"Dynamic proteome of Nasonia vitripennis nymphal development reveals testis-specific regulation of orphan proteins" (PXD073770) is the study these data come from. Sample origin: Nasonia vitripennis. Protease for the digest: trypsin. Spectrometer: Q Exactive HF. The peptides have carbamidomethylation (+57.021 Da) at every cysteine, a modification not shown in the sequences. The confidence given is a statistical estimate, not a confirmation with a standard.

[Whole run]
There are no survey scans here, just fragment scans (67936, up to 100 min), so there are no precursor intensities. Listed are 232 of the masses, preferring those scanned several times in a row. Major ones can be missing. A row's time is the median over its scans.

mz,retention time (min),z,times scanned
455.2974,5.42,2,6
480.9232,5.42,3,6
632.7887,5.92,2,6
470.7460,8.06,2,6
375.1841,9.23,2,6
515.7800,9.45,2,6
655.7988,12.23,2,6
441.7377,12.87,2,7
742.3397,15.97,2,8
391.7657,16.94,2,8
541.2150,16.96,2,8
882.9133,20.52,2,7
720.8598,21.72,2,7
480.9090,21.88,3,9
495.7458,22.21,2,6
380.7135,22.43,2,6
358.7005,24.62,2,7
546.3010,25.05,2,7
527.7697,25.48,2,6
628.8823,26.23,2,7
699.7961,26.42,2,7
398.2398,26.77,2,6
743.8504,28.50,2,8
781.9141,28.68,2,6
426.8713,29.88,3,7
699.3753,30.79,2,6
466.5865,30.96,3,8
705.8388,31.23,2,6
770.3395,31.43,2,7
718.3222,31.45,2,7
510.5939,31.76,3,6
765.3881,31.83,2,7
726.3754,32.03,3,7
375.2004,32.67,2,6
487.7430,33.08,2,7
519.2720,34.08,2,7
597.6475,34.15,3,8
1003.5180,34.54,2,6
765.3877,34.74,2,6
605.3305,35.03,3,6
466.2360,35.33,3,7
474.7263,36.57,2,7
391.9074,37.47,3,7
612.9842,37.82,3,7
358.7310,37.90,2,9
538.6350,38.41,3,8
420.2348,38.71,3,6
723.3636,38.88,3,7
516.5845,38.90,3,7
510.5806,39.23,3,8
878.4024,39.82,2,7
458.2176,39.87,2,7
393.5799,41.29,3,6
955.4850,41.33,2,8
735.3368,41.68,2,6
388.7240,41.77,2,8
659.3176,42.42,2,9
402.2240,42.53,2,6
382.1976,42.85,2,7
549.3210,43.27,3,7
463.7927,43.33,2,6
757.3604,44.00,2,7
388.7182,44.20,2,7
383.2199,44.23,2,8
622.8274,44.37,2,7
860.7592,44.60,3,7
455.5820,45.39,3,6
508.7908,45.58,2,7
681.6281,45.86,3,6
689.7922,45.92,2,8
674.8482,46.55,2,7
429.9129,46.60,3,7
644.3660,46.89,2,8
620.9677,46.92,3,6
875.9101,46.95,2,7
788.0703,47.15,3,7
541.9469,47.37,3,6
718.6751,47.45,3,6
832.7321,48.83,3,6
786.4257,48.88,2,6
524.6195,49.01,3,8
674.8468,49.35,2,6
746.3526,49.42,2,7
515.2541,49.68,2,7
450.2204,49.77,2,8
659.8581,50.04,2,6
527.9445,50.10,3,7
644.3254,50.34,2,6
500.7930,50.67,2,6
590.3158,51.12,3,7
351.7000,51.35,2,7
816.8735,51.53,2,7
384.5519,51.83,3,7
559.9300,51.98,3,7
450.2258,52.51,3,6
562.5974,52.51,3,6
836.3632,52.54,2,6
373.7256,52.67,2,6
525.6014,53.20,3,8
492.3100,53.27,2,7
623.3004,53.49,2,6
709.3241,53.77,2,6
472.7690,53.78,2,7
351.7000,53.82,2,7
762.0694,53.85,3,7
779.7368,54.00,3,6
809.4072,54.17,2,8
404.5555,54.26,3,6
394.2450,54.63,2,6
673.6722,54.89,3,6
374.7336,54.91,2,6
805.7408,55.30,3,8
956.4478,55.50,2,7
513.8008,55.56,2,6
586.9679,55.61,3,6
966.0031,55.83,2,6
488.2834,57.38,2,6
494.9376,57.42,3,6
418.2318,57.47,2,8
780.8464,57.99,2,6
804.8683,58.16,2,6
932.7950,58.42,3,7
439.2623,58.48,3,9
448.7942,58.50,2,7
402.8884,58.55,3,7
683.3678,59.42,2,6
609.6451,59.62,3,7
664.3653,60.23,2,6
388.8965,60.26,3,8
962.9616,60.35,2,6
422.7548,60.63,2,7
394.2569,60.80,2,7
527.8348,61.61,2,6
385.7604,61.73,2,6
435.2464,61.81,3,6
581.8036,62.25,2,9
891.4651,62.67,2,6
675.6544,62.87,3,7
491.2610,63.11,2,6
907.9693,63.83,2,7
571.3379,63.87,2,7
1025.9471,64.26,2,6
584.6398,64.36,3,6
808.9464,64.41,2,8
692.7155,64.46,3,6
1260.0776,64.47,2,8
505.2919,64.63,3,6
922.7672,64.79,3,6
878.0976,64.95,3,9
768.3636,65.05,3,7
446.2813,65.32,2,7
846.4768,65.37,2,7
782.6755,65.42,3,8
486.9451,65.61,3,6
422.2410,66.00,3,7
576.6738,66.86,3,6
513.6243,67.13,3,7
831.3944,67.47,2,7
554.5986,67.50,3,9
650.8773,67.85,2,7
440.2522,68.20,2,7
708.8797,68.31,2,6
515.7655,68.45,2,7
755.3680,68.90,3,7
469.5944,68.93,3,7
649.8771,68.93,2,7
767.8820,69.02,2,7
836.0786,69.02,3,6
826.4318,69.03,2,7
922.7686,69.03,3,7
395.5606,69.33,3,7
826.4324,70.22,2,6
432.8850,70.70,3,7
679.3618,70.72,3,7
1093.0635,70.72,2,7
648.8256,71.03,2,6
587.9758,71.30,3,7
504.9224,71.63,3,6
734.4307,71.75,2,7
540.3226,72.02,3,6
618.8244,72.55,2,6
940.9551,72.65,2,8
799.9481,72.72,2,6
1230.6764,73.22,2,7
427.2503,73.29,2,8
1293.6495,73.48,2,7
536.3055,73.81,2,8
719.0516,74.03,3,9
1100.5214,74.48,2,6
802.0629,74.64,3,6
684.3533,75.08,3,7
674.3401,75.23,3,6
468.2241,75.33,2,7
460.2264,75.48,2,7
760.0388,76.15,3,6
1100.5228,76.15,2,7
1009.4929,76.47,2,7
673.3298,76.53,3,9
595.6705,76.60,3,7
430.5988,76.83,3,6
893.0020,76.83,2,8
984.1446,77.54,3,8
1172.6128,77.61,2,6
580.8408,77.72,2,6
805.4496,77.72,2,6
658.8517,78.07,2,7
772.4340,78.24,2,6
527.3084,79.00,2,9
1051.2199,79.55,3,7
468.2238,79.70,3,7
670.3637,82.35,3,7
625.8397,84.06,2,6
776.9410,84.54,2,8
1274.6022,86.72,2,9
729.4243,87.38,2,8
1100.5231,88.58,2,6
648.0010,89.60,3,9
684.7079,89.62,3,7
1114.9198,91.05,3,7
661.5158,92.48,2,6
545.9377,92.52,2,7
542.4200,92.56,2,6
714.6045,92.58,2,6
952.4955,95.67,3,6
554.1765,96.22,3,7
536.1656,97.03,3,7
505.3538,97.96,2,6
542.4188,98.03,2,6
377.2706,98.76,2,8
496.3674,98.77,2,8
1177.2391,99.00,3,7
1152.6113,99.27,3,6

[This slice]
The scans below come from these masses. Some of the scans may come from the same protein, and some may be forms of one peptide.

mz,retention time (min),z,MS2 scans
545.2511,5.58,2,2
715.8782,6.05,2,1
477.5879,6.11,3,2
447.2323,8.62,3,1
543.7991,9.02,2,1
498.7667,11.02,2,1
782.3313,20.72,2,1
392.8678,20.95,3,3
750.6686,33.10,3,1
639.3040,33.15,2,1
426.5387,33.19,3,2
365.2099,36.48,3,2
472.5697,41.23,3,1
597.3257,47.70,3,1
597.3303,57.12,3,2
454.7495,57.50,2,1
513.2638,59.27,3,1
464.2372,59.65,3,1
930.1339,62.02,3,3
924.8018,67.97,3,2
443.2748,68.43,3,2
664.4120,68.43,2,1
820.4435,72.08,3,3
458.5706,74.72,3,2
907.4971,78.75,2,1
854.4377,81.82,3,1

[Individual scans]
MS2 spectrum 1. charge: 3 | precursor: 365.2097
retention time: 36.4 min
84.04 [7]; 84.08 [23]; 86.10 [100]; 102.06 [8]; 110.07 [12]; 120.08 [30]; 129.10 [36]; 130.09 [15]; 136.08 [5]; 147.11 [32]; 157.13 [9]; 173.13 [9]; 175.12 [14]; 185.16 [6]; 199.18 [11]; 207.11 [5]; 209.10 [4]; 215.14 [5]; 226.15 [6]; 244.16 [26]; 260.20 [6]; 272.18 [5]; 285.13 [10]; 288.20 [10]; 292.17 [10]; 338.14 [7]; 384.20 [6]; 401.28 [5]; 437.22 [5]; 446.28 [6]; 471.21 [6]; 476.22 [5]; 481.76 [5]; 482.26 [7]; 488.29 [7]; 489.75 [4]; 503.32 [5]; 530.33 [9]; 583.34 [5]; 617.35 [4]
Candidates, best first:
#1 IQGHGLPFPK	0.90
Source protein: J domain-containing protein (A0A7M7IRE2)
Ion assignments: 86.10 -> imm. L/I | 129.10 -> y1-H2O+ | 147.11 -> y1+ | 120.08 -> imm. F | 244.16 -> y2+ | 84.08 -> imm. K-NH3 | 130.09 -> y1-NH3+ | 110.07 -> imm. H | 482.26 -> y9-NH3++ | 84.04 -> imm. Q-NH3 | 488.29 -> y4+ | 226.15 -> y2-H2O+ | 476.22 -> b5-NH3+
Likely also present: AHEVEELLR (3+, m/z 365.86): 175.12 -> y1+ | 209.10 -> b2+ | 288.20 -> y2+ | 338.14 -> b3+ | 401.28 -> y3+ | 437.22 -> b4+ | 530.33 -> y4+

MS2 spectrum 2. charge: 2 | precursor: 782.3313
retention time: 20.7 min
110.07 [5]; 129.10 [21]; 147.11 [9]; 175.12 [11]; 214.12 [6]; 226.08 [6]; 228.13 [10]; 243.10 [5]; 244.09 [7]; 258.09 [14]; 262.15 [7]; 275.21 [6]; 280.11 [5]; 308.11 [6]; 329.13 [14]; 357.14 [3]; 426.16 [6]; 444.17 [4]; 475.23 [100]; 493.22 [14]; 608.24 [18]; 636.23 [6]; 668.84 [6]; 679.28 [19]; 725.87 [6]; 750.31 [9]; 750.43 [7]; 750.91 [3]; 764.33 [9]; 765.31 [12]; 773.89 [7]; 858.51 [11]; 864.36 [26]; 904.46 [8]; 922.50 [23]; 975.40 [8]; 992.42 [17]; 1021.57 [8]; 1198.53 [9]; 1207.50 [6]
Candidates, best first:
#1 [Acetyl]-AENSQQNAADCASR	0.90
Source protein: Tryptophan--tRNA ligase, cytoplasmic (A0A7M7QWN6)
Ion assignments: 864.36 -> y8+ | 679.28 -> y6+ | 608.24 -> y5+ | 992.42 -> y9+ | 493.22 -> y4+ | 175.12 -> y1+ | 750.31 -> y7+ | 975.40 -> y9-NH3+ | 262.15 -> y2+ | 426.16 -> b4-H2O+ | 1207.50 -> y11+ | 243.10 -> b2+ | 444.17 -> b4+ | 357.14 -> b3+

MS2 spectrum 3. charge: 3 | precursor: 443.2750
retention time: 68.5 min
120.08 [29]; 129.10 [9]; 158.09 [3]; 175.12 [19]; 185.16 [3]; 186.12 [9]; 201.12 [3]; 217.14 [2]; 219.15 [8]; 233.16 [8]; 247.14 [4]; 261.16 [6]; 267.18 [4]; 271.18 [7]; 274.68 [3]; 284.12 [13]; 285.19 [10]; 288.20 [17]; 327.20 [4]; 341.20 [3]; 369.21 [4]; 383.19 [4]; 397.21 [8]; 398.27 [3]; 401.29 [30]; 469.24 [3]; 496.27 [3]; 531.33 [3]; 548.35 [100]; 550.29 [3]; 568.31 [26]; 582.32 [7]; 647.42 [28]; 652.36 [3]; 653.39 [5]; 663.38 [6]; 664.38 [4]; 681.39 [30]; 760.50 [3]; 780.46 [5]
Candidates, best first:
#1 GKVPADIVFIIR	0.99
Source protein: J domain-containing protein (A0A7M7IRE2)
Ion assignments: 548.35 -> y4+ | 401.29 -> y3+ | 681.39 -> b7+ | 120.08 -> imm. F | 647.42 -> y5+ | 568.31 -> b6+ | 175.12 -> y1+ | 288.20 -> y2+ | 284.12 -> PAD internal | 285.19 -> b3+ | 186.12 -> b2+ | 397.21 -> PADI internal | 219.15 -> VF-CO internal | 233.16 -> FI-CO internal | 271.18 -> y2-NH3+ | 663.38 -> b7-H2O+ | 261.16 -> FI internal | 653.39 -> a7+ | 780.46 -> b8+ | 383.19 -> VPAD internal | 247.14 -> VF internal | 267.18 -> b3-H2O+ | 496.27 -> PADIV internal | 341.20 -> b7++ | 274.68 -> y4++ | 531.33 -> y4-NH3+ | 158.09 -> y1-NH3+ | 760.50 -> y6+

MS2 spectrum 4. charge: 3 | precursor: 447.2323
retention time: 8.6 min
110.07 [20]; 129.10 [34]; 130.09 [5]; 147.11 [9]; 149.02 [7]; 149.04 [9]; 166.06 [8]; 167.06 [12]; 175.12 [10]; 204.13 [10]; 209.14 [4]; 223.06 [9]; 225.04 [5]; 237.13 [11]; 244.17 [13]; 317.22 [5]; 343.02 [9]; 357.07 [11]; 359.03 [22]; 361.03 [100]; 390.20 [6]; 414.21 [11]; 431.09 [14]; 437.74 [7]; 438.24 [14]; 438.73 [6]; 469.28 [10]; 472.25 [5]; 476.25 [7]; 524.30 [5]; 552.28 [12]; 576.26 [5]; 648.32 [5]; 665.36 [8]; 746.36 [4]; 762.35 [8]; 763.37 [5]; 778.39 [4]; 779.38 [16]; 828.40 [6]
Candidates, best first:
#1 VHFKNTHETAR	0.90
Source protein: Large ribosomal subunit protein uL22 (100118206, A0A7M7HJN3)
Ion assignments: 110.07 -> imm. H | 552.28 -> y9++ | 414.21 -> y10+++ | 237.13 -> b2+ | 175.12 -> y1+ | 476.25 -> y4+ | 828.40 -> y7+ | 209.14 -> a2+

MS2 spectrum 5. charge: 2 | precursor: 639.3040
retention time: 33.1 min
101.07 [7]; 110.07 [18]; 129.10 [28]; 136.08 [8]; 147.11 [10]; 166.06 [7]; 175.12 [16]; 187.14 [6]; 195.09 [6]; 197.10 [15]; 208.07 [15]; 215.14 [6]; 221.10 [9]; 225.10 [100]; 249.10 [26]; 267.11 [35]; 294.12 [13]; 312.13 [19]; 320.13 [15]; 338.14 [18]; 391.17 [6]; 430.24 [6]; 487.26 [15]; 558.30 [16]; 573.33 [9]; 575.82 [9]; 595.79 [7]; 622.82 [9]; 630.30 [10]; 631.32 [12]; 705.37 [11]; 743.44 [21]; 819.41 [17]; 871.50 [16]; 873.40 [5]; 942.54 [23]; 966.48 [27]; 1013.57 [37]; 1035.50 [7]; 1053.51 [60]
Candidates, best first:
#1 SHSFNFAGPTGR	0.99
Source protein: J domain-containing protein (A0A7M7IRE2)
Ion assignments: 225.10 -> b2+ | 1053.51 -> y10+ | 966.48 -> y9+ | 312.13 -> b3+ | 110.07 -> imm. H | 819.41 -> y8+ | 558.30 -> y6+ | 175.12 -> y1+ | 487.26 -> y5+ | 197.10 -> a2+ | 294.12 -> b3-H2O+ | 705.37 -> y7+ | 630.30 -> precursor-H2O++ | 595.79 -> y11++ | 1035.50 -> y10-H2O+ | 430.24 -> y4+

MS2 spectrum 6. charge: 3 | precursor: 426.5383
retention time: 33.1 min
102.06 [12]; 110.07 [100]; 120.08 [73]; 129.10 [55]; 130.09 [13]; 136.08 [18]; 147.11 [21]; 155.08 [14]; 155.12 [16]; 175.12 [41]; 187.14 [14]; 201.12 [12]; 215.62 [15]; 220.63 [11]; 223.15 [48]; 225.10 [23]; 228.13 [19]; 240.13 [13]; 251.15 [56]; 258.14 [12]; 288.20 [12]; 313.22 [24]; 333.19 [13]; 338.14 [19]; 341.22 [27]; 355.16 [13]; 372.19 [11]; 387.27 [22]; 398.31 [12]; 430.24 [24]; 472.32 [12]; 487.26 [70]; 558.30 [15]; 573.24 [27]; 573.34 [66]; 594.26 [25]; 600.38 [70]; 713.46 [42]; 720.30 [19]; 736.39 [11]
Same neutral mass as scan 5, at another charge and at about the same time. Recurring here: that scan's b2+, y1+, y4+, y5+ and y6+.
Candidates, best first:
#1 SHSFNFAGPTGR	0.99
Source protein: J domain-containing protein (A0A7M7IRE2)
Ion assignments: 110.07 -> imm. H | 120.08 -> imm. F | 487.26 -> y5+ | 175.12 -> y1+ | 573.24 -> b5+ | 430.24 -> y4+ | 225.10 -> b2+ | 720.30 -> b6+ | 558.30 -> y6+ | 215.62 -> y4++ | 333.19 -> y3+

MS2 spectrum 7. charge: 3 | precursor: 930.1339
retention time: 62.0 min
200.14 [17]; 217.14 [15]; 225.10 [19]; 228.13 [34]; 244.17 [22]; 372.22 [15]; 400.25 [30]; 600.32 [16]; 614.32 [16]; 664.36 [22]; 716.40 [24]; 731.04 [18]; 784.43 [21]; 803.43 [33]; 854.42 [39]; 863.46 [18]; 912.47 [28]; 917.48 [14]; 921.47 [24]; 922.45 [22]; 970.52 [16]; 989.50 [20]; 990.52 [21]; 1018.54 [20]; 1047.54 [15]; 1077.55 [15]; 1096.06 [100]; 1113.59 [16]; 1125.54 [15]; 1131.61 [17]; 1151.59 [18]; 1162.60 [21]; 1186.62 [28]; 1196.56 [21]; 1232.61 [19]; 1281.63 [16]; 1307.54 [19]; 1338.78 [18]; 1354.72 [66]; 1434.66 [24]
Candidates, best first:
#1 INPYM[Oxidation]SSPCHIEVILTEKEDVVAK	0.90
Source protein: Large ribosomal subunit protein uL22 (100118206, A0A7M7HJN3)
Ion assignments: 854.42 -> y22+++ | 228.13 -> b2+ | 990.52 -> y17++ | 1018.54 -> y9+ | 1232.61 -> y21++ | 200.14 -> a2+ | 1131.61 -> y10+ | 1077.55 -> y19++ | 917.48 -> y8+

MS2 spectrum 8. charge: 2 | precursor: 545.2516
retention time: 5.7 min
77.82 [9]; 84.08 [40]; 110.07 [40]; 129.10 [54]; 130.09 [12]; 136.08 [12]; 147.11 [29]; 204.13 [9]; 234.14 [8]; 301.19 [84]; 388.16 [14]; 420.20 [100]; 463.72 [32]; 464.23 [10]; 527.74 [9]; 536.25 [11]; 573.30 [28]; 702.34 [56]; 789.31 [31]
Candidates, best first:
#1 YSHEASNPGK	0.99
Source protein: Large ribosomal subunit protein uL22 (100118206, A0A7M7HJN3)
Ion assignments: 420.20 -> y8++ | 301.19 -> y3+ | 702.34 -> y7+ | 129.10 -> y1-H2O+ | 84.08 -> imm. K-NH3 | 110.07 -> imm. H | 463.72 -> y9++ | 789.31 -> b7+ | 147.11 -> y1+ | 573.30 -> y6+ | 388.16 -> b3+ | 130.09 -> y1-NH3+ | 136.08 -> imm. Y | 536.25 -> precursor-H2O++ | 204.13 -> y2+

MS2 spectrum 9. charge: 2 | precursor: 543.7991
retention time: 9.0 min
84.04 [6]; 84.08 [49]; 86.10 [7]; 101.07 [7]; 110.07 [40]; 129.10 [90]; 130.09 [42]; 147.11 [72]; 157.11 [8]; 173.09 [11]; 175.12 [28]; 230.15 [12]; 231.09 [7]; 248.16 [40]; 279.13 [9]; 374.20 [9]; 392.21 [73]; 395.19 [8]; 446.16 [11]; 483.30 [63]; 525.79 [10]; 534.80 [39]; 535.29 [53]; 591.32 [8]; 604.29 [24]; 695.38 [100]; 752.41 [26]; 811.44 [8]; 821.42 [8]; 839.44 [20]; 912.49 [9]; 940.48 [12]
Candidates, best first:
#1 RVVQPDGSTK	0.99
Source protein: J domain-containing protein (A0A7M7IRE2)
Ion assignments: 695.38 -> b6+ | 129.10 -> y1-H2O+ | 392.21 -> y4+ | 147.11 -> y1+ | 483.30 -> b4+ | 84.08 -> imm. K-NH3 | 130.09 -> y1-NH3+ | 248.16 -> y2+ | 752.41 -> b7+ | 604.29 -> y6+ | 839.44 -> b8+ | 230.15 -> y2-H2O+ | 940.48 -> b9+ | 374.20 -> y4-H2O+ | 912.49 -> a9+ | 811.44 -> a8+ | 821.42 -> b8-H2O+ | 101.07 -> imm. Q | 84.04 -> imm. Q-NH3

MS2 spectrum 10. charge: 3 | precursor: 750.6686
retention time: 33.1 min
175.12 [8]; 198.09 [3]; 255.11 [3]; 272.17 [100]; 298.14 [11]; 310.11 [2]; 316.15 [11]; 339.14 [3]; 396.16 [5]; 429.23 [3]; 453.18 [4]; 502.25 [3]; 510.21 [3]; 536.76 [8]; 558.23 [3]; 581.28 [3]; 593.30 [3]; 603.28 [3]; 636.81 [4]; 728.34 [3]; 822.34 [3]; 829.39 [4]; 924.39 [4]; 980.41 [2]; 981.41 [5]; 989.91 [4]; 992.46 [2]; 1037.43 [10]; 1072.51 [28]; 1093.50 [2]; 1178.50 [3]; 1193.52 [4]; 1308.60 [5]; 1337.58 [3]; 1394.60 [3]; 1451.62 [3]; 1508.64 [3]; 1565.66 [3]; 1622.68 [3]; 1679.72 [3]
Candidates, best first:
#1 GGAGGGGGGGGGSGVGGTTYTFHGDPR	0.90
Source protein: J domain-containing protein (A0A7M7IRE2)
Ion assignments: 272.17 -> y2+ | 175.12 -> y1+ | 1308.60 -> y12+ | 981.41 -> b16-H2O+ | 396.16 -> b7-H2O+ | 453.18 -> b8-H2O+ | 924.39 -> b15-H2O+ | 989.91 -> b25++ | 829.39 -> y7+ | 510.21 -> b9-H2O+ | 581.28 -> y5+ | 339.14 -> b6-H2O+ | 728.34 -> y6+ | 310.11 -> HGD internal | 1093.50 -> y9+ | 992.46 -> y8+

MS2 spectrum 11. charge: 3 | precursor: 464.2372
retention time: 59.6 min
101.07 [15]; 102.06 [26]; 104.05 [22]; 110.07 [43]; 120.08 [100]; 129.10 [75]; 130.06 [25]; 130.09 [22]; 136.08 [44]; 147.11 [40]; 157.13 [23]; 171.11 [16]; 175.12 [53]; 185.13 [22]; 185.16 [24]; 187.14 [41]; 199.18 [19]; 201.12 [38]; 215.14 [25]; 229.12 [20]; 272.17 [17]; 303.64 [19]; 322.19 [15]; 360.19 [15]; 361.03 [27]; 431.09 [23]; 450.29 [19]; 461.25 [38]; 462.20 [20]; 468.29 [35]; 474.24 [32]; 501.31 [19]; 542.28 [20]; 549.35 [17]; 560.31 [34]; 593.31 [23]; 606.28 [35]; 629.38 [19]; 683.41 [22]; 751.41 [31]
Candidates, best first:
#1 NNTIDLIHM[Oxidation]FR at M+1	0.95
Source protein: Arp2/3 complex 34 kDa subunit (A0A7M6UVK4)
Ion assignments: 120.08 -> imm. F | 175.12 -> y1+ | 110.07 -> imm. H | 461.25 -> b8++ | 606.28 -> y4+ | 474.24 -> y7++ | 104.05 -> imm. M | 542.28 -> y4-CH4SO+ | 303.64 -> y4++ | 360.19 -> y5++ | 322.19 -> y2+

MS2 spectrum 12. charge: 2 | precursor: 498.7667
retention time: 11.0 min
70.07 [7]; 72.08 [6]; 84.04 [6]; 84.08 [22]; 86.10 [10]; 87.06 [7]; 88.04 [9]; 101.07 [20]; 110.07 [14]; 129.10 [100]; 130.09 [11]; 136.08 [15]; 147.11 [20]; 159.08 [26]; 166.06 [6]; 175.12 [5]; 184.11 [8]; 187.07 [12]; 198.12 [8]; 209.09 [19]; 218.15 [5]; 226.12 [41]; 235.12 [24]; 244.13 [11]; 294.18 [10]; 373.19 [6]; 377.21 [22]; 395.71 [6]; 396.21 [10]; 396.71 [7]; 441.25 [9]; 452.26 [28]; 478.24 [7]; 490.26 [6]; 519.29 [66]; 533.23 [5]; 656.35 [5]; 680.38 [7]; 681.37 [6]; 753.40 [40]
Candidates, best first:
#1 DKPHPQFK	0.99
Source protein: J domain-containing protein (A0A7M7IRE2)
Ion assignments: 129.10 -> y1-H2O+ | 519.29 -> y4+ | 226.12 -> b2-H2O+ | 753.40 -> y6+ | 235.12 -> PH internal | 84.08 -> imm. K-NH3 | 377.21 -> y6++ | 147.11 -> y1+ | 101.07 -> imm. Q | 110.07 -> imm. H | 244.13 -> b2+ | 130.09 -> y1-NH3+ | 294.18 -> y2+ | 441.25 -> y7++ | 88.04 -> a1+ | 478.24 -> b4+ | 70.07 -> imm. P | 373.19 -> PQF internal | 490.26 -> precursor-NH3++ | 84.04 -> imm. Q-NH3 | 656.35 -> y5+

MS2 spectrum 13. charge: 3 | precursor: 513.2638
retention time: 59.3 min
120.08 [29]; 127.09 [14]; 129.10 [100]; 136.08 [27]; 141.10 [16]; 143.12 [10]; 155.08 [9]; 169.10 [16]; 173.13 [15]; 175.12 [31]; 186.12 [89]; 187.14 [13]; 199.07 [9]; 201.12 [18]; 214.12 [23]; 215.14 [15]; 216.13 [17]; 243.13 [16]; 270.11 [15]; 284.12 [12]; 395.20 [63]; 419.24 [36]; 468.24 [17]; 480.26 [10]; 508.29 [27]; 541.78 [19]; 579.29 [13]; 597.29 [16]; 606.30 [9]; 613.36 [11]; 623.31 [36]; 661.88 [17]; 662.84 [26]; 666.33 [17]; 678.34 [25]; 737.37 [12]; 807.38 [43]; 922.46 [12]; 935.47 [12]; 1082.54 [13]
Candidates, best first:
#1 NVIEFKECVPFR	0.99
Source protein: Large ribosomal subunit protein uL22 (100118206, A0A7M7HJN3)
Ion assignments: 186.12 -> a2+ | 807.38 -> y6+ | 419.24 -> y3+ | 175.12 -> y1+ | 120.08 -> imm. F | 662.84 -> y10++ | 678.34 -> y5+ | 214.12 -> b2+ | 541.78 -> y8++ | 468.24 -> y7++ | 243.13 -> IE internal | 597.29 -> y9-H2O++ | 215.14 -> IE-CO internal | 1082.54 -> y8+ | 935.47 -> y7+ | 606.30 -> y9++

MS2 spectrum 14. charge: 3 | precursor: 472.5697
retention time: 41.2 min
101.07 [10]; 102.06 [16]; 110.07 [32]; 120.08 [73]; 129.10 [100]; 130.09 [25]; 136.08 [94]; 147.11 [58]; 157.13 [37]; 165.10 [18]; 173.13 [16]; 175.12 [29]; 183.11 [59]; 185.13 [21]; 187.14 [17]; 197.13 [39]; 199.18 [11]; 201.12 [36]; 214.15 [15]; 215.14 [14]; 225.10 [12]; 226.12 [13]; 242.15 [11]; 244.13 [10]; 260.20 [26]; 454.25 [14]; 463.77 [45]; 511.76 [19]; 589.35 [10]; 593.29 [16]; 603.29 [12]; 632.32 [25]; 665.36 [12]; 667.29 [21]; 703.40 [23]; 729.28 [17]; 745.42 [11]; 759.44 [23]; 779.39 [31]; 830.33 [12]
Candidates, best first:
#1 EVYDKFGEEGLK at M+2	0.99
Source protein: J domain-containing protein (A0A7M7IRE2)
Ion assignments: 129.10 -> y1-H2O+ | 136.08 -> imm. Y | 120.08 -> imm. F | 147.11 -> y1+ | 201.12 -> a2+ | 779.39 -> y7+ | 260.20 -> y2+ | 632.32 -> y6+ | 130.09 -> y1-NH3+ | 511.76 -> y9++ | 593.29 -> y10++ | 102.06 -> a1+

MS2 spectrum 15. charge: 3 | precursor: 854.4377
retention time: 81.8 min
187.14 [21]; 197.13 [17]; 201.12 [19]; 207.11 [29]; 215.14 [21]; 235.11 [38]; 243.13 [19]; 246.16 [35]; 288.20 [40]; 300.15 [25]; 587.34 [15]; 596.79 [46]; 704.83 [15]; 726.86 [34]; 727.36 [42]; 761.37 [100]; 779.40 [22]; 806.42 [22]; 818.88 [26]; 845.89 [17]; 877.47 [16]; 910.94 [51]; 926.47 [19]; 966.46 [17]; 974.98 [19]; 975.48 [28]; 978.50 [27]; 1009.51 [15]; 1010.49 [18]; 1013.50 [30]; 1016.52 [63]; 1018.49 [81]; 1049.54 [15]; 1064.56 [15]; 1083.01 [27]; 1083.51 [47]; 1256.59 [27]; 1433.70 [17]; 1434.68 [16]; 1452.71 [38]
Candidates, best first:
#1 DMHTILNLYEQGKPFYLYTGR at M+2	0.55
#2 DDIARIGNTYLRYSYLWAENK	0.05
More than one sequence is compatible with the scan.
Source protein: Tryptophan--tRNA ligase, cytoplasmic (A0A7M7QWN6), if the peptide is right
Ion assignments (best match): 1016.52 -> y8+ | 1083.51 -> b9-H2O+

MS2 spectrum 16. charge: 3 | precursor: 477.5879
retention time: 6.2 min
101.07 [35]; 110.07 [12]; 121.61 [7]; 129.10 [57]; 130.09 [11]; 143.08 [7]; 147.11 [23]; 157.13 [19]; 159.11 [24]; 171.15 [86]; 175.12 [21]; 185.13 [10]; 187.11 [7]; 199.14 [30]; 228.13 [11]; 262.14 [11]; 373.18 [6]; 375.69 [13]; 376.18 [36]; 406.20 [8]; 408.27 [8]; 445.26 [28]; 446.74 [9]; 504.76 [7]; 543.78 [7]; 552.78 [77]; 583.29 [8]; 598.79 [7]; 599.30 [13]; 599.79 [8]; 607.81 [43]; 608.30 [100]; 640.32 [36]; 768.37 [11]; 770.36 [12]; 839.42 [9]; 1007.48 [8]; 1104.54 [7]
Candidates, best first:
#1 VVQPDGSTKKEDK	0.90
Source protein: J domain-containing protein (A0A7M7IRE2)
Ion assignments: 608.30 -> y11-NH3++ | 171.15 -> a2+ | 552.78 -> y10++ | 129.10 -> y1-H2O+ | 607.81 -> y11-H2O++ | 101.07 -> imm. Q | 199.14 -> b2+ | 147.11 -> y1+ | 130.09 -> y1-NH3+ | 228.13 -> VQ internal | 262.14 -> y2+ | 446.74 -> y8++ | 543.78 -> y10-H2O++
Likely also present: LAQGSSPHR (2+, m/z 476.75): 175.12 -> y1+ | 185.13 -> b2+ | 583.29 -> y5+ | 640.32 -> y6+ | 768.37 -> y7+ | 839.42 -> y8+

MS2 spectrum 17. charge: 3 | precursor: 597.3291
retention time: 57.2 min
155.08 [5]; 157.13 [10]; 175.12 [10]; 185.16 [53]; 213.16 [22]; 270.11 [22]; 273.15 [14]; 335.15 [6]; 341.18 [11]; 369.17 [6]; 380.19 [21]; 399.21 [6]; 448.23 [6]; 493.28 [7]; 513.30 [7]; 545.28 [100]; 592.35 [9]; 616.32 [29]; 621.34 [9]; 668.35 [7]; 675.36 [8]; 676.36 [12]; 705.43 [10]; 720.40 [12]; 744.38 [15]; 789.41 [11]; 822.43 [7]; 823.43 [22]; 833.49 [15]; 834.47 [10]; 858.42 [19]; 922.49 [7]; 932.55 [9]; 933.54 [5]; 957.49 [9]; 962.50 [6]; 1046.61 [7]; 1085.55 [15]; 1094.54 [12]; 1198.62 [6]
Candidates, best first:
#1 LVIEHIQVNQAPCLR	0.99
Source protein: Large ribosomal subunit protein uL22 (100118206, A0A7M7HJN3)
Ion assignments: 545.28 -> y4+ | 185.16 -> a2+ | 616.32 -> y5+ | 213.16 -> b2+ | 380.19 -> IEH internal | 858.42 -> y7+ | 1085.55 -> y9+ | 744.38 -> y6+ | 833.49 -> b7+ | 273.15 -> y4++ | 789.41 -> y13++ | 175.12 -> y1+ | 705.43 -> b6+ | 932.55 -> b8+ | 957.49 -> y8+ | 592.35 -> b5+ | 493.28 -> IEHI internal | 1046.61 -> b9+ | 668.35 -> y11++ | 1198.62 -> y10+ | 448.23 -> y3+

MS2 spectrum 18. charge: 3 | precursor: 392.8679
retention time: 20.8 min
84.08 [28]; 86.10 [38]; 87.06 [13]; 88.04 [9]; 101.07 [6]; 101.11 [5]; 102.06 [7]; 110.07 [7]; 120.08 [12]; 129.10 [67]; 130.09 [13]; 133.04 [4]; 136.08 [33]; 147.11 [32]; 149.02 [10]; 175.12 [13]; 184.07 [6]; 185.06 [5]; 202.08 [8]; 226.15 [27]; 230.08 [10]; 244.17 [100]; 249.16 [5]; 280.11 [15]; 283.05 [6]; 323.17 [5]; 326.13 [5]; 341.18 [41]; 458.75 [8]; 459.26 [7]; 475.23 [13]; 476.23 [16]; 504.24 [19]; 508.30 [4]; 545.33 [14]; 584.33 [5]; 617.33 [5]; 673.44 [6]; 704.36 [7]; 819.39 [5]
Candidates, best first: unknown

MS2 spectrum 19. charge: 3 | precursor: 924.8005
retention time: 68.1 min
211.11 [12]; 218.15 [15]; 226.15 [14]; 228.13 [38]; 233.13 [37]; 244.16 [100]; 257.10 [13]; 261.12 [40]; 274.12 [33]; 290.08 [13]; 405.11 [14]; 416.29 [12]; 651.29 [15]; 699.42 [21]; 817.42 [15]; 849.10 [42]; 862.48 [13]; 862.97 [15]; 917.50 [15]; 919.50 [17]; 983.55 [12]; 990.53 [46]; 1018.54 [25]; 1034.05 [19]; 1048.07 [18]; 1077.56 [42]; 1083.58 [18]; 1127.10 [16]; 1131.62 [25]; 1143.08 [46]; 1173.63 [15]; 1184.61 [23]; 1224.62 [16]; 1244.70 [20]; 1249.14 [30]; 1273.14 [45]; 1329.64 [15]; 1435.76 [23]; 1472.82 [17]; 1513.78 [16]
Against scan 7, the neutral mass is about 16.00 Da lighter. Shared peaks include scan 7's b2+, y8+, y9+, y10+, y17++ and y19++. Shifted by that mass, divided by the ion's charge: that scan's y21++ to 1224.62, y22+++ to 849.10.
Candidates, best first:
#1 INPYMSSPCHIEVILTEKEDVVAK	0.99
Source protein: Large ribosomal subunit protein uL22 (100118206, A0A7M7HJN3)
Ion assignments: 1143.08 -> y20++ | 990.53 -> y17++ | 1273.14 -> y22++ | 849.10 -> y22+++ | 1077.56 -> y19++ | 261.12 -> PY internal | 228.13 -> b2+ | 233.13 -> PY-CO internal | 1018.54 -> y9+ | 1131.62 -> y10+ | 1244.70 -> y11+ | 1034.05 -> y18++ | 1472.82 -> y13+ | 1224.62 -> y21++ | 218.15 -> y2+ | 917.50 -> y8+ | 416.29 -> y4+ | 211.11 -> b2-NH3+

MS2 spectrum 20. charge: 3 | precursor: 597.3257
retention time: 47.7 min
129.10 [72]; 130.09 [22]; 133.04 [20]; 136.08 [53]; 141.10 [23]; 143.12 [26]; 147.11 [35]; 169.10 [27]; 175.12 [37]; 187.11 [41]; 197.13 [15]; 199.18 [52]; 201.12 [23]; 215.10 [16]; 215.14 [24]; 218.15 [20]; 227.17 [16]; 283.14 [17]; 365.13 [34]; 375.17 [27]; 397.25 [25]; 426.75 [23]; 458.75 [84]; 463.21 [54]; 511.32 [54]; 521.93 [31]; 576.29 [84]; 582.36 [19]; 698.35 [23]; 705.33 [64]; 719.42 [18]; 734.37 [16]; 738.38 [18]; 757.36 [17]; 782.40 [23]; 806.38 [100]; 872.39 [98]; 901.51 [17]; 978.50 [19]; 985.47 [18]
Candidates, best first:
#1 LLPANYADNVHAPPVAK	0.90
Source protein: Peroxidase (100119885, A0A7M7H984)
Ion assignments: 129.10 -> y1-H2O+ | 511.32 -> y5+ | 136.08 -> imm. Y | 199.18 -> a2+ | 147.11 -> y1+ | 521.93 -> y15+++ | 397.25 -> y4-NH3+ | 201.12 -> y2-NH3+ | 698.35 -> y13++ | 782.40 -> y15++ | 130.09 -> y1-NH3+ | 218.15 -> y2+ | 582.36 -> y6+ | 719.42 -> y7+ | 283.14 -> PAN internal | 227.17 -> b2+

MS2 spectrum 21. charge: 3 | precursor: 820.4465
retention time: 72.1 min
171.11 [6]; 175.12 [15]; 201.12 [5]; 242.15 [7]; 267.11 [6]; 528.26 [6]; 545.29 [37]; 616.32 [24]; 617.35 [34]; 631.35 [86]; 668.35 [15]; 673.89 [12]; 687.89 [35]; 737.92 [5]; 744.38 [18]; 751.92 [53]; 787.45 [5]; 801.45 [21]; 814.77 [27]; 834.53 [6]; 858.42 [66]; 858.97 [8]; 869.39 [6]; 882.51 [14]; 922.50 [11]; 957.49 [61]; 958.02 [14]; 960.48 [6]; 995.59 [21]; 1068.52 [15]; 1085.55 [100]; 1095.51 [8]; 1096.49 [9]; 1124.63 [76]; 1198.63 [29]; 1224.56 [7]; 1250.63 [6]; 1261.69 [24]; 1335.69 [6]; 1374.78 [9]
Against scan 17, this peptide measures about 669.35 Da heavier. Recurring here: scan 17's y4+, y5+, y6+, y7+, y8+, y9+, y10+ and y11++. Shifted by that mass: scan 17's b5+ to 1261.69 (b11+ here), b6+ to 1374.78 (b12+ here).
Candidates, best first:
#1 GLEVDRLVIEHIQVNQAPCLR	0.99
Source protein: Large ribosomal subunit protein uL22 (100118206, A0A7M7HJN3)
Ion assignments: 1085.55 -> y9+ | 631.35 -> b11++ | 1124.63 -> b10+ | 858.42 -> y7+ | 957.49 -> y8+ | 751.92 -> b13++ | 545.29 -> y4+ | 687.89 -> b12++ | 1198.63 -> y10+ | 814.77 -> precursor-NH3+++ | 1261.69 -> b11+ | 616.32 -> y5+ | 995.59 -> b9+ | 801.45 -> b14++ | 744.38 -> y6+ | 1068.52 -> y9-NH3+ | 668.35 -> y11++ | 175.12 -> y1+ | 958.02 -> b17++ | 922.50 -> b16++ | 1374.78 -> b12+ | 242.15 -> IQ internal | 528.26 -> y4-NH3+ | 171.11 -> b2+ | 267.11 -> EH internal | 1335.69 -> y11+

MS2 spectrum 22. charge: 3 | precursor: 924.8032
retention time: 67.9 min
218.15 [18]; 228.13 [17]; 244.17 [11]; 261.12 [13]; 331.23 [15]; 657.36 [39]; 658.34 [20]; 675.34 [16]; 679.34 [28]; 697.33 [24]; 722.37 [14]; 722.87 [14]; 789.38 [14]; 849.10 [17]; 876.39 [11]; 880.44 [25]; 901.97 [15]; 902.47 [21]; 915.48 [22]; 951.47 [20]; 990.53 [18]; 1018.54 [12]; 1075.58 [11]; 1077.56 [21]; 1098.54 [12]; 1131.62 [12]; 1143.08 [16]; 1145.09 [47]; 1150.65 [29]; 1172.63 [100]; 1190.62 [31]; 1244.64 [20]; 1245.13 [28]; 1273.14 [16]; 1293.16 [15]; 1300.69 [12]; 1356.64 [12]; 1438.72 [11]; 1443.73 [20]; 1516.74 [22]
The same precursor as scan 19 and at about the same time. The peaks in common include that scan's y2+, y9+, y10+, y17++, y19++, y20++, y22++ and y22+++.
Candidates, best first:
#1 INPYMSSPCHIEVILTEKEDVVAK	0.90
Source protein: Large ribosomal subunit protein uL22 (100118206, A0A7M7HJN3)
Ion assignments: 1077.56 -> y19++ | 990.53 -> y17++ | 218.15 -> y2+ | 849.10 -> y22+++ | 228.13 -> b2+ | 1273.14 -> y22++ | 1143.08 -> y20++ | 1131.62 -> y10+ | 1018.54 -> y9+

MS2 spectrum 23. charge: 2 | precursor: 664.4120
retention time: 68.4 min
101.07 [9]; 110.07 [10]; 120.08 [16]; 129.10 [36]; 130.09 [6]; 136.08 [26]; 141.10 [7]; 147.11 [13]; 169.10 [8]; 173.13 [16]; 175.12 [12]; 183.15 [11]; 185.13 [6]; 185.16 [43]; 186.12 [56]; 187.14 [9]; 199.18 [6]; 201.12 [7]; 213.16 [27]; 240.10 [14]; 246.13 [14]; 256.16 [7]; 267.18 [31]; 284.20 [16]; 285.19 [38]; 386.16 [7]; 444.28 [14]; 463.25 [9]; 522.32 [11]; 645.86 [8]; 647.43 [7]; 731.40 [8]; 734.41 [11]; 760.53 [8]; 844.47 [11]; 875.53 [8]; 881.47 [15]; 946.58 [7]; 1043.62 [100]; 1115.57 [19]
The same neutral mass as scan 3, in a different charge state and at about the same time. Shared peaks include scan 3's b2+, b3+, y1+ and y5+.
Candidates, best first:
#1 GKVPADIVFIIR	0.90
Source protein: J domain-containing protein (A0A7M7IRE2)
Ion assignments: 1043.62 -> y9+ | 186.12 -> b2+ | 185.16 -> IV-CO internal | 285.19 -> b3+ | 267.18 -> b3-H2O+ | 213.16 -> IV internal | 120.08 -> imm. F | 175.12 -> y1+ | 522.32 -> y9++ | 875.53 -> y7+ | 169.10 -> b2-NH3+ | 647.43 -> y5+

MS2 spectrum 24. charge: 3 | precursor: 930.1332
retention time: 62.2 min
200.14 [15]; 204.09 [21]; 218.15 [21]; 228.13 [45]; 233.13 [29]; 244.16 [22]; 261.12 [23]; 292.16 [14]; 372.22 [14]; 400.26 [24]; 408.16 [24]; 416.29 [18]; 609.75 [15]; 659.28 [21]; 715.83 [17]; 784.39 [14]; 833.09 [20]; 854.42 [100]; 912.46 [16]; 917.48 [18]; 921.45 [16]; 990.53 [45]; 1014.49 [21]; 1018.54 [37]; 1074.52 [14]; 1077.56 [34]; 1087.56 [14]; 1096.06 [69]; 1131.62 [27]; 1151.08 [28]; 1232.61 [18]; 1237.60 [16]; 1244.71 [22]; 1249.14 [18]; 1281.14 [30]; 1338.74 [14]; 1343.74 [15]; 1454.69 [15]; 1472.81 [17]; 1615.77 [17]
Same precursor as scan 7 and at about the same time. The peaks in common include scan 7's b2+, y8+, y9+, y10+, y17++, y19++, y21++ and y22+++.
Candidates, best first:
#1 INPYM[Oxidation]SSPCHIEVILTEKEDVVAK	0.99
Source protein: Large ribosomal subunit protein uL22 (100118206, A0A7M7HJN3)
Ion assignments: 854.42 -> y22+++ | 990.53 -> y17++ | 228.13 -> b2+ | 1018.54 -> y9+ | 1077.56 -> y19++ | 1281.14 -> y22++ | 1151.08 -> y20++ | 1131.62 -> y10+ | 408.16 -> PYM[Oxidation] internal | 1244.71 -> y11+ | 218.15 -> y2+ | 917.48 -> y8+ | 416.29 -> y4+ | 1249.14 -> y22-CH4SO++ | 1232.61 -> y21++ | 1472.81 -> y13+ | 200.14 -> a2+

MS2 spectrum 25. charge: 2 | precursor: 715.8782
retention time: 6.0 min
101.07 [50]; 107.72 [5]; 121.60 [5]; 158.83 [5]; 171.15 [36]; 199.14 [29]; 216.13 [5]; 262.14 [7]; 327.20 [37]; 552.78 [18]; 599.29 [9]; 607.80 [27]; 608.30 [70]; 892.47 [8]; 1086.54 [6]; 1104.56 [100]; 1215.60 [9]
Same neutral mass as scan 16, in a different charge state and at about the same time. The peaks in common include scan 16's b2+, y2+ and y10++.
Candidates, best first:
#1 VVQPDGSTKKEDK	0.90
Source protein: J domain-containing protein (A0A7M7IRE2)
Ion assignments: 1104.56 -> y10+ | 608.30 -> y11-NH3++ | 101.07 -> imm. Q | 327.20 -> b3+ | 171.15 -> a2+ | 199.14 -> b2+ | 607.80 -> y11-H2O++ | 552.78 -> y10++ | 1215.60 -> y11-NH3+ | 892.47 -> y8+ | 262.14 -> y2+ | 1086.54 -> y10-H2O+

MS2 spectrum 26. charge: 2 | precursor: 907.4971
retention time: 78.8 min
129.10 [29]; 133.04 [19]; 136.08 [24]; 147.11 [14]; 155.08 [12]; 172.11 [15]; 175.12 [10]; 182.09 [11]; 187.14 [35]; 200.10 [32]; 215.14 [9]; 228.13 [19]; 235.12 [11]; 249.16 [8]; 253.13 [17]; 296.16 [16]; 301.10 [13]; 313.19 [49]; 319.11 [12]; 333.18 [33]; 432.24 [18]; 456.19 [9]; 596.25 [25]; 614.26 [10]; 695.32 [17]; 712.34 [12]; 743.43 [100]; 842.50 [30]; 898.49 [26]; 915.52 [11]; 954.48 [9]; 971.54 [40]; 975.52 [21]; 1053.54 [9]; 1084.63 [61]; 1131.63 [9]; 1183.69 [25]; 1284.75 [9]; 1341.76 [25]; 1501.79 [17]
Candidates, best first:
#1 QALCGTVIEVPTLVGEK	0.90
Source protein: J domain-containing protein (A0A7M7IRE2)
Ion assignments: 743.43 -> y7+ | 1084.63 -> y10+ | 313.19 -> b3+ | 971.54 -> y9+ | 187.14 -> TL-CO internal | 333.18 -> y3+ | 200.10 -> b2+ | 842.50 -> y8+ | 129.10 -> y1-H2O+ | 898.49 -> precursor-H2O++ | 1341.76 -> y13+ | 1183.69 -> y11+ | 133.04 -> imm. C(cam) | 432.24 -> y4+ | 1501.79 -> y14+ | 296.16 -> b3-NH3+ | 172.11 -> a2+ | 147.11 -> y1+ | 301.10 -> CGT-H2O internal | 319.11 -> CGT internal | 712.34 -> b7-H2O+ | 182.09 -> b2-H2O+ | 614.26 -> b6-NH3+ | 215.14 -> TL internal | 954.48 -> b9-H2O+ | 1053.54 -> b10-H2O+ | 456.19 -> b4-NH3+ | 1284.75 -> y12+

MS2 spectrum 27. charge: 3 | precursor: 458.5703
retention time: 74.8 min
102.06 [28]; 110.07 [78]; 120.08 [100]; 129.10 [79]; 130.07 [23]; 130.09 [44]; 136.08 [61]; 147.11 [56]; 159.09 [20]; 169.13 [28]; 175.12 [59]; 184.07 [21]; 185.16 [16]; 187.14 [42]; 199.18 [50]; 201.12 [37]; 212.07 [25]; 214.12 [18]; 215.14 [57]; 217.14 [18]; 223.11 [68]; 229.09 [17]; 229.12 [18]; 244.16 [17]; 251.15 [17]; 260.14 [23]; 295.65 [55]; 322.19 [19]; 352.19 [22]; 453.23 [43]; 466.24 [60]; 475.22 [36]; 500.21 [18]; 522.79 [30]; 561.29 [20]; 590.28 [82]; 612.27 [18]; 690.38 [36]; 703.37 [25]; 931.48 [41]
Candidates, best first:
#1 NNTIDLIHMFR	0.99
Source protein: Arp2/3 complex 34 kDa subunit (A0A7M6UVK4)
Ion assignments: 120.08 -> imm. F | 590.28 -> y4+ | 110.07 -> imm. H | 466.24 -> y7++ | 175.12 -> y1+ | 215.14 -> TI internal | 295.65 -> y4++ | 453.23 -> y3+ | 187.14 -> TI-CO internal | 931.48 -> y7+ | 201.12 -> ID-CO internal | 522.79 -> y8++ | 703.37 -> y5+ | 212.07 -> b2-NH3+ | 352.19 -> y5++ | 322.19 -> y2+ | 229.12 -> ID internal | 251.15 -> IH internal | 229.09 -> b2+

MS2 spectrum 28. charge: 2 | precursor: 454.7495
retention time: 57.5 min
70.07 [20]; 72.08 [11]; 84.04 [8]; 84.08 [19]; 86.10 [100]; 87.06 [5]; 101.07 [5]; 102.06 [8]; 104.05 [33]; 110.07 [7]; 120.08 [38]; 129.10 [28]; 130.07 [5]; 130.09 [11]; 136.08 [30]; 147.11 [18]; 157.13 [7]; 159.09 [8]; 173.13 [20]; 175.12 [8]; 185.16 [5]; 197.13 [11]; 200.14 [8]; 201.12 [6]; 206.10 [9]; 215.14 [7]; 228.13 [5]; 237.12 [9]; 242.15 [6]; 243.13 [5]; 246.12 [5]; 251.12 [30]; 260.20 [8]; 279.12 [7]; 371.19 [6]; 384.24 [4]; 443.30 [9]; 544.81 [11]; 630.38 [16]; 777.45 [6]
Candidates, best first:
#1 MFLQELK	0.95
Source protein: Arp2/3 complex 34 kDa subunit (A0A7M6UVK4)
Ion assignments: 86.10 -> imm. L/I | 120.08 -> imm. F | 104.05 -> imm. M | 251.12 -> a2+ | 129.10 -> y1-H2O+ | 84.08 -> imm. K-NH3 | 147.11 -> y1+ | 630.38 -> y5+ | 130.09 -> y1-NH3+ | 84.04 -> imm. E-H2O | 102.06 -> imm. E | 260.20 -> y2+ | 215.14 -> EL-CO internal | 279.12 -> b2+ | 777.45 -> y6+ | 242.15 -> LQ internal | 101.07 -> imm. Q | 243.13 -> EL internal

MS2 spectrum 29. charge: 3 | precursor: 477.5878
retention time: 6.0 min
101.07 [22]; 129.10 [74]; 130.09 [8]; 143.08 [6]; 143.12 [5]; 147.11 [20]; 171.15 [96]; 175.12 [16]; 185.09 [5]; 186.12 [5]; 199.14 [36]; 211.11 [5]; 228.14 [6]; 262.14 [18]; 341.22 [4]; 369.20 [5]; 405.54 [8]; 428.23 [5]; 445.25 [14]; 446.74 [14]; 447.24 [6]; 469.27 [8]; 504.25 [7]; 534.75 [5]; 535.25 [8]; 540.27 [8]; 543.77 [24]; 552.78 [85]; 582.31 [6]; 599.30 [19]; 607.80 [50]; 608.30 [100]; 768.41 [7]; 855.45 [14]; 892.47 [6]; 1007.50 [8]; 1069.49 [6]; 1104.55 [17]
The same neutral mass as scan 25, in a different charge state and at about the same time. Recurring here: scan 25's b2+, y2+, y8+, y10+ and y10++.
Candidates, best first:
#1 VVQPDGSTKKEDK	0.99
Source protein: J domain-containing protein (A0A7M7IRE2)
Ion assignments: 608.30 -> y11-NH3++ | 171.15 -> a2+ | 552.78 -> y10++ | 129.10 -> y1-H2O+ | 607.80 -> y11-H2O++ | 199.14 -> b2+ | 543.77 -> y10-H2O++ | 101.07 -> imm. Q | 147.11 -> y1+ | 262.14 -> y2+ | 1104.55 -> y10+ | 446.74 -> y8++ | 1007.50 -> y9+ | 130.09 -> y1-NH3+ | 504.25 -> y9++ | 228.14 -> VQ internal | 892.47 -> y8+

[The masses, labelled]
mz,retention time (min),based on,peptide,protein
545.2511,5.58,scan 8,YSHEASNPGK,Large ribosomal subunit protein uL22 (A0A7M7HJN3)
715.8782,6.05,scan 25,VVQPDGSTKKEDK,J domain-containing protein (A0A7M7IRE2)
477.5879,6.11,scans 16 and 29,VVQPDGSTKKEDK,J domain-containing protein (A0A7M7IRE2)
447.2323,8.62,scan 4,VHFKNTHETAR,Large ribosomal subunit protein uL22 (A0A7M7HJN3)
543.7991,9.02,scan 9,RVVQPDGSTK,J domain-containing protein (A0A7M7IRE2)
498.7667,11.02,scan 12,DKPHPQFK,J domain-containing protein (A0A7M7IRE2)
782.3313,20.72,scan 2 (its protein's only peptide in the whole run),[Acetyl]-AENSQQNAADCASR,"Tryptophan--tRNA ligase, cytoplasmic (A0A7M7QWN6) (rests on one peptide)"
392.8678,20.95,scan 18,not assigned,-
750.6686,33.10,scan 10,GGAGGGGGGGGGSGVGGTTYTFHGDPR,J domain-containing protein (A0A7M7IRE2)
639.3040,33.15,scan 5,SHSFNFAGPTGR,J domain-containing protein (A0A7M7IRE2)
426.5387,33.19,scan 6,SHSFNFAGPTGR,J domain-containing protein (A0A7M7IRE2)
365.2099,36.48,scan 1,IQGHGLPFPK,J domain-containing protein (A0A7M7IRE2)
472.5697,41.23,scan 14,EVYDKFGEEGLK at M+2,J domain-containing protein (A0A7M7IRE2)
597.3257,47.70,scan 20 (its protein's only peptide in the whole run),LLPANYADNVHAPPVAK,Peroxidase (A0A7M7H984) (rests on one peptide)
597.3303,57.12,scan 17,LVIEHIQVNQAPCLR,Large ribosomal subunit protein uL22 (A0A7M7HJN3)
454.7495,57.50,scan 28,MFLQELK,Arp2/3 complex 34 kDa subunit (A0A7M6UVK4)
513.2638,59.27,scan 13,NVIEFKECVPFR,Large ribosomal subunit protein uL22 (A0A7M7HJN3)
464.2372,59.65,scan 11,NNTIDLIHM[Oxidation]FR at M+1,Arp2/3 complex 34 kDa subunit (A0A7M6UVK4)
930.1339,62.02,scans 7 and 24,INPYM[Oxidation]SSPCHIEVILTEKEDVVAK,Large ribosomal subunit protein uL22 (A0A7M7HJN3)
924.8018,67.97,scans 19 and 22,INPYMSSPCHIEVILTEKEDVVAK,Large ribosomal subunit protein uL22 (A0A7M7HJN3)
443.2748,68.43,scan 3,GKVPADIVFIIR,J domain-containing protein (A0A7M7IRE2)
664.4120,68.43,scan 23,GKVPADIVFIIR,J domain-containing protein (A0A7M7IRE2)
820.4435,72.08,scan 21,GLEVDRLVIEHIQVNQAPCLR,Large ribosomal subunit protein uL22 (A0A7M7HJN3)
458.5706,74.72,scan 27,NNTIDLIHMFR,Arp2/3 complex 34 kDa subunit (A0A7M6UVK4)
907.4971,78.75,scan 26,QALCGTVIEVPTLVGEK,J domain-containing protein (A0A7M7IRE2)
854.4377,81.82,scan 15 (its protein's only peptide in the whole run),DMHTILNLYEQGKPFYLYTGR at M+2 (uncertain),"Tryptophan--tRNA ligase, cytoplasmic (A0A7M7QWN6), if the peptide is right (rests on one peptide)"

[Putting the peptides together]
- Scans 1, 3, 5, 6, 9, 10, 12, 14, 16, 23, 25, 26 and 29: 9 peptides of J domain-containing protein (A0A7M7IRE2). These scans cover residues 62-100, 163-174, 210-223, 250-269, 285-301 and 319-328 of its 362 residues.
- Scans 4, 7, 8, 13, 17, 19, 21, 22 and 24: 6 peptides of Large ribosomal subunit protein uL22 (100118206, A0A7M7HJN3). These scans cover residues 4-13, 24-34, 50-61, 106-126 and 136-159 of its 185 residues.
- Scans 11, 27 and 28: 2 peptides of Arp2/3 complex 34 kDa subunit (A0A7M6UVK4). These scans cover residues 187-193 and 245-255 of its 308 residues.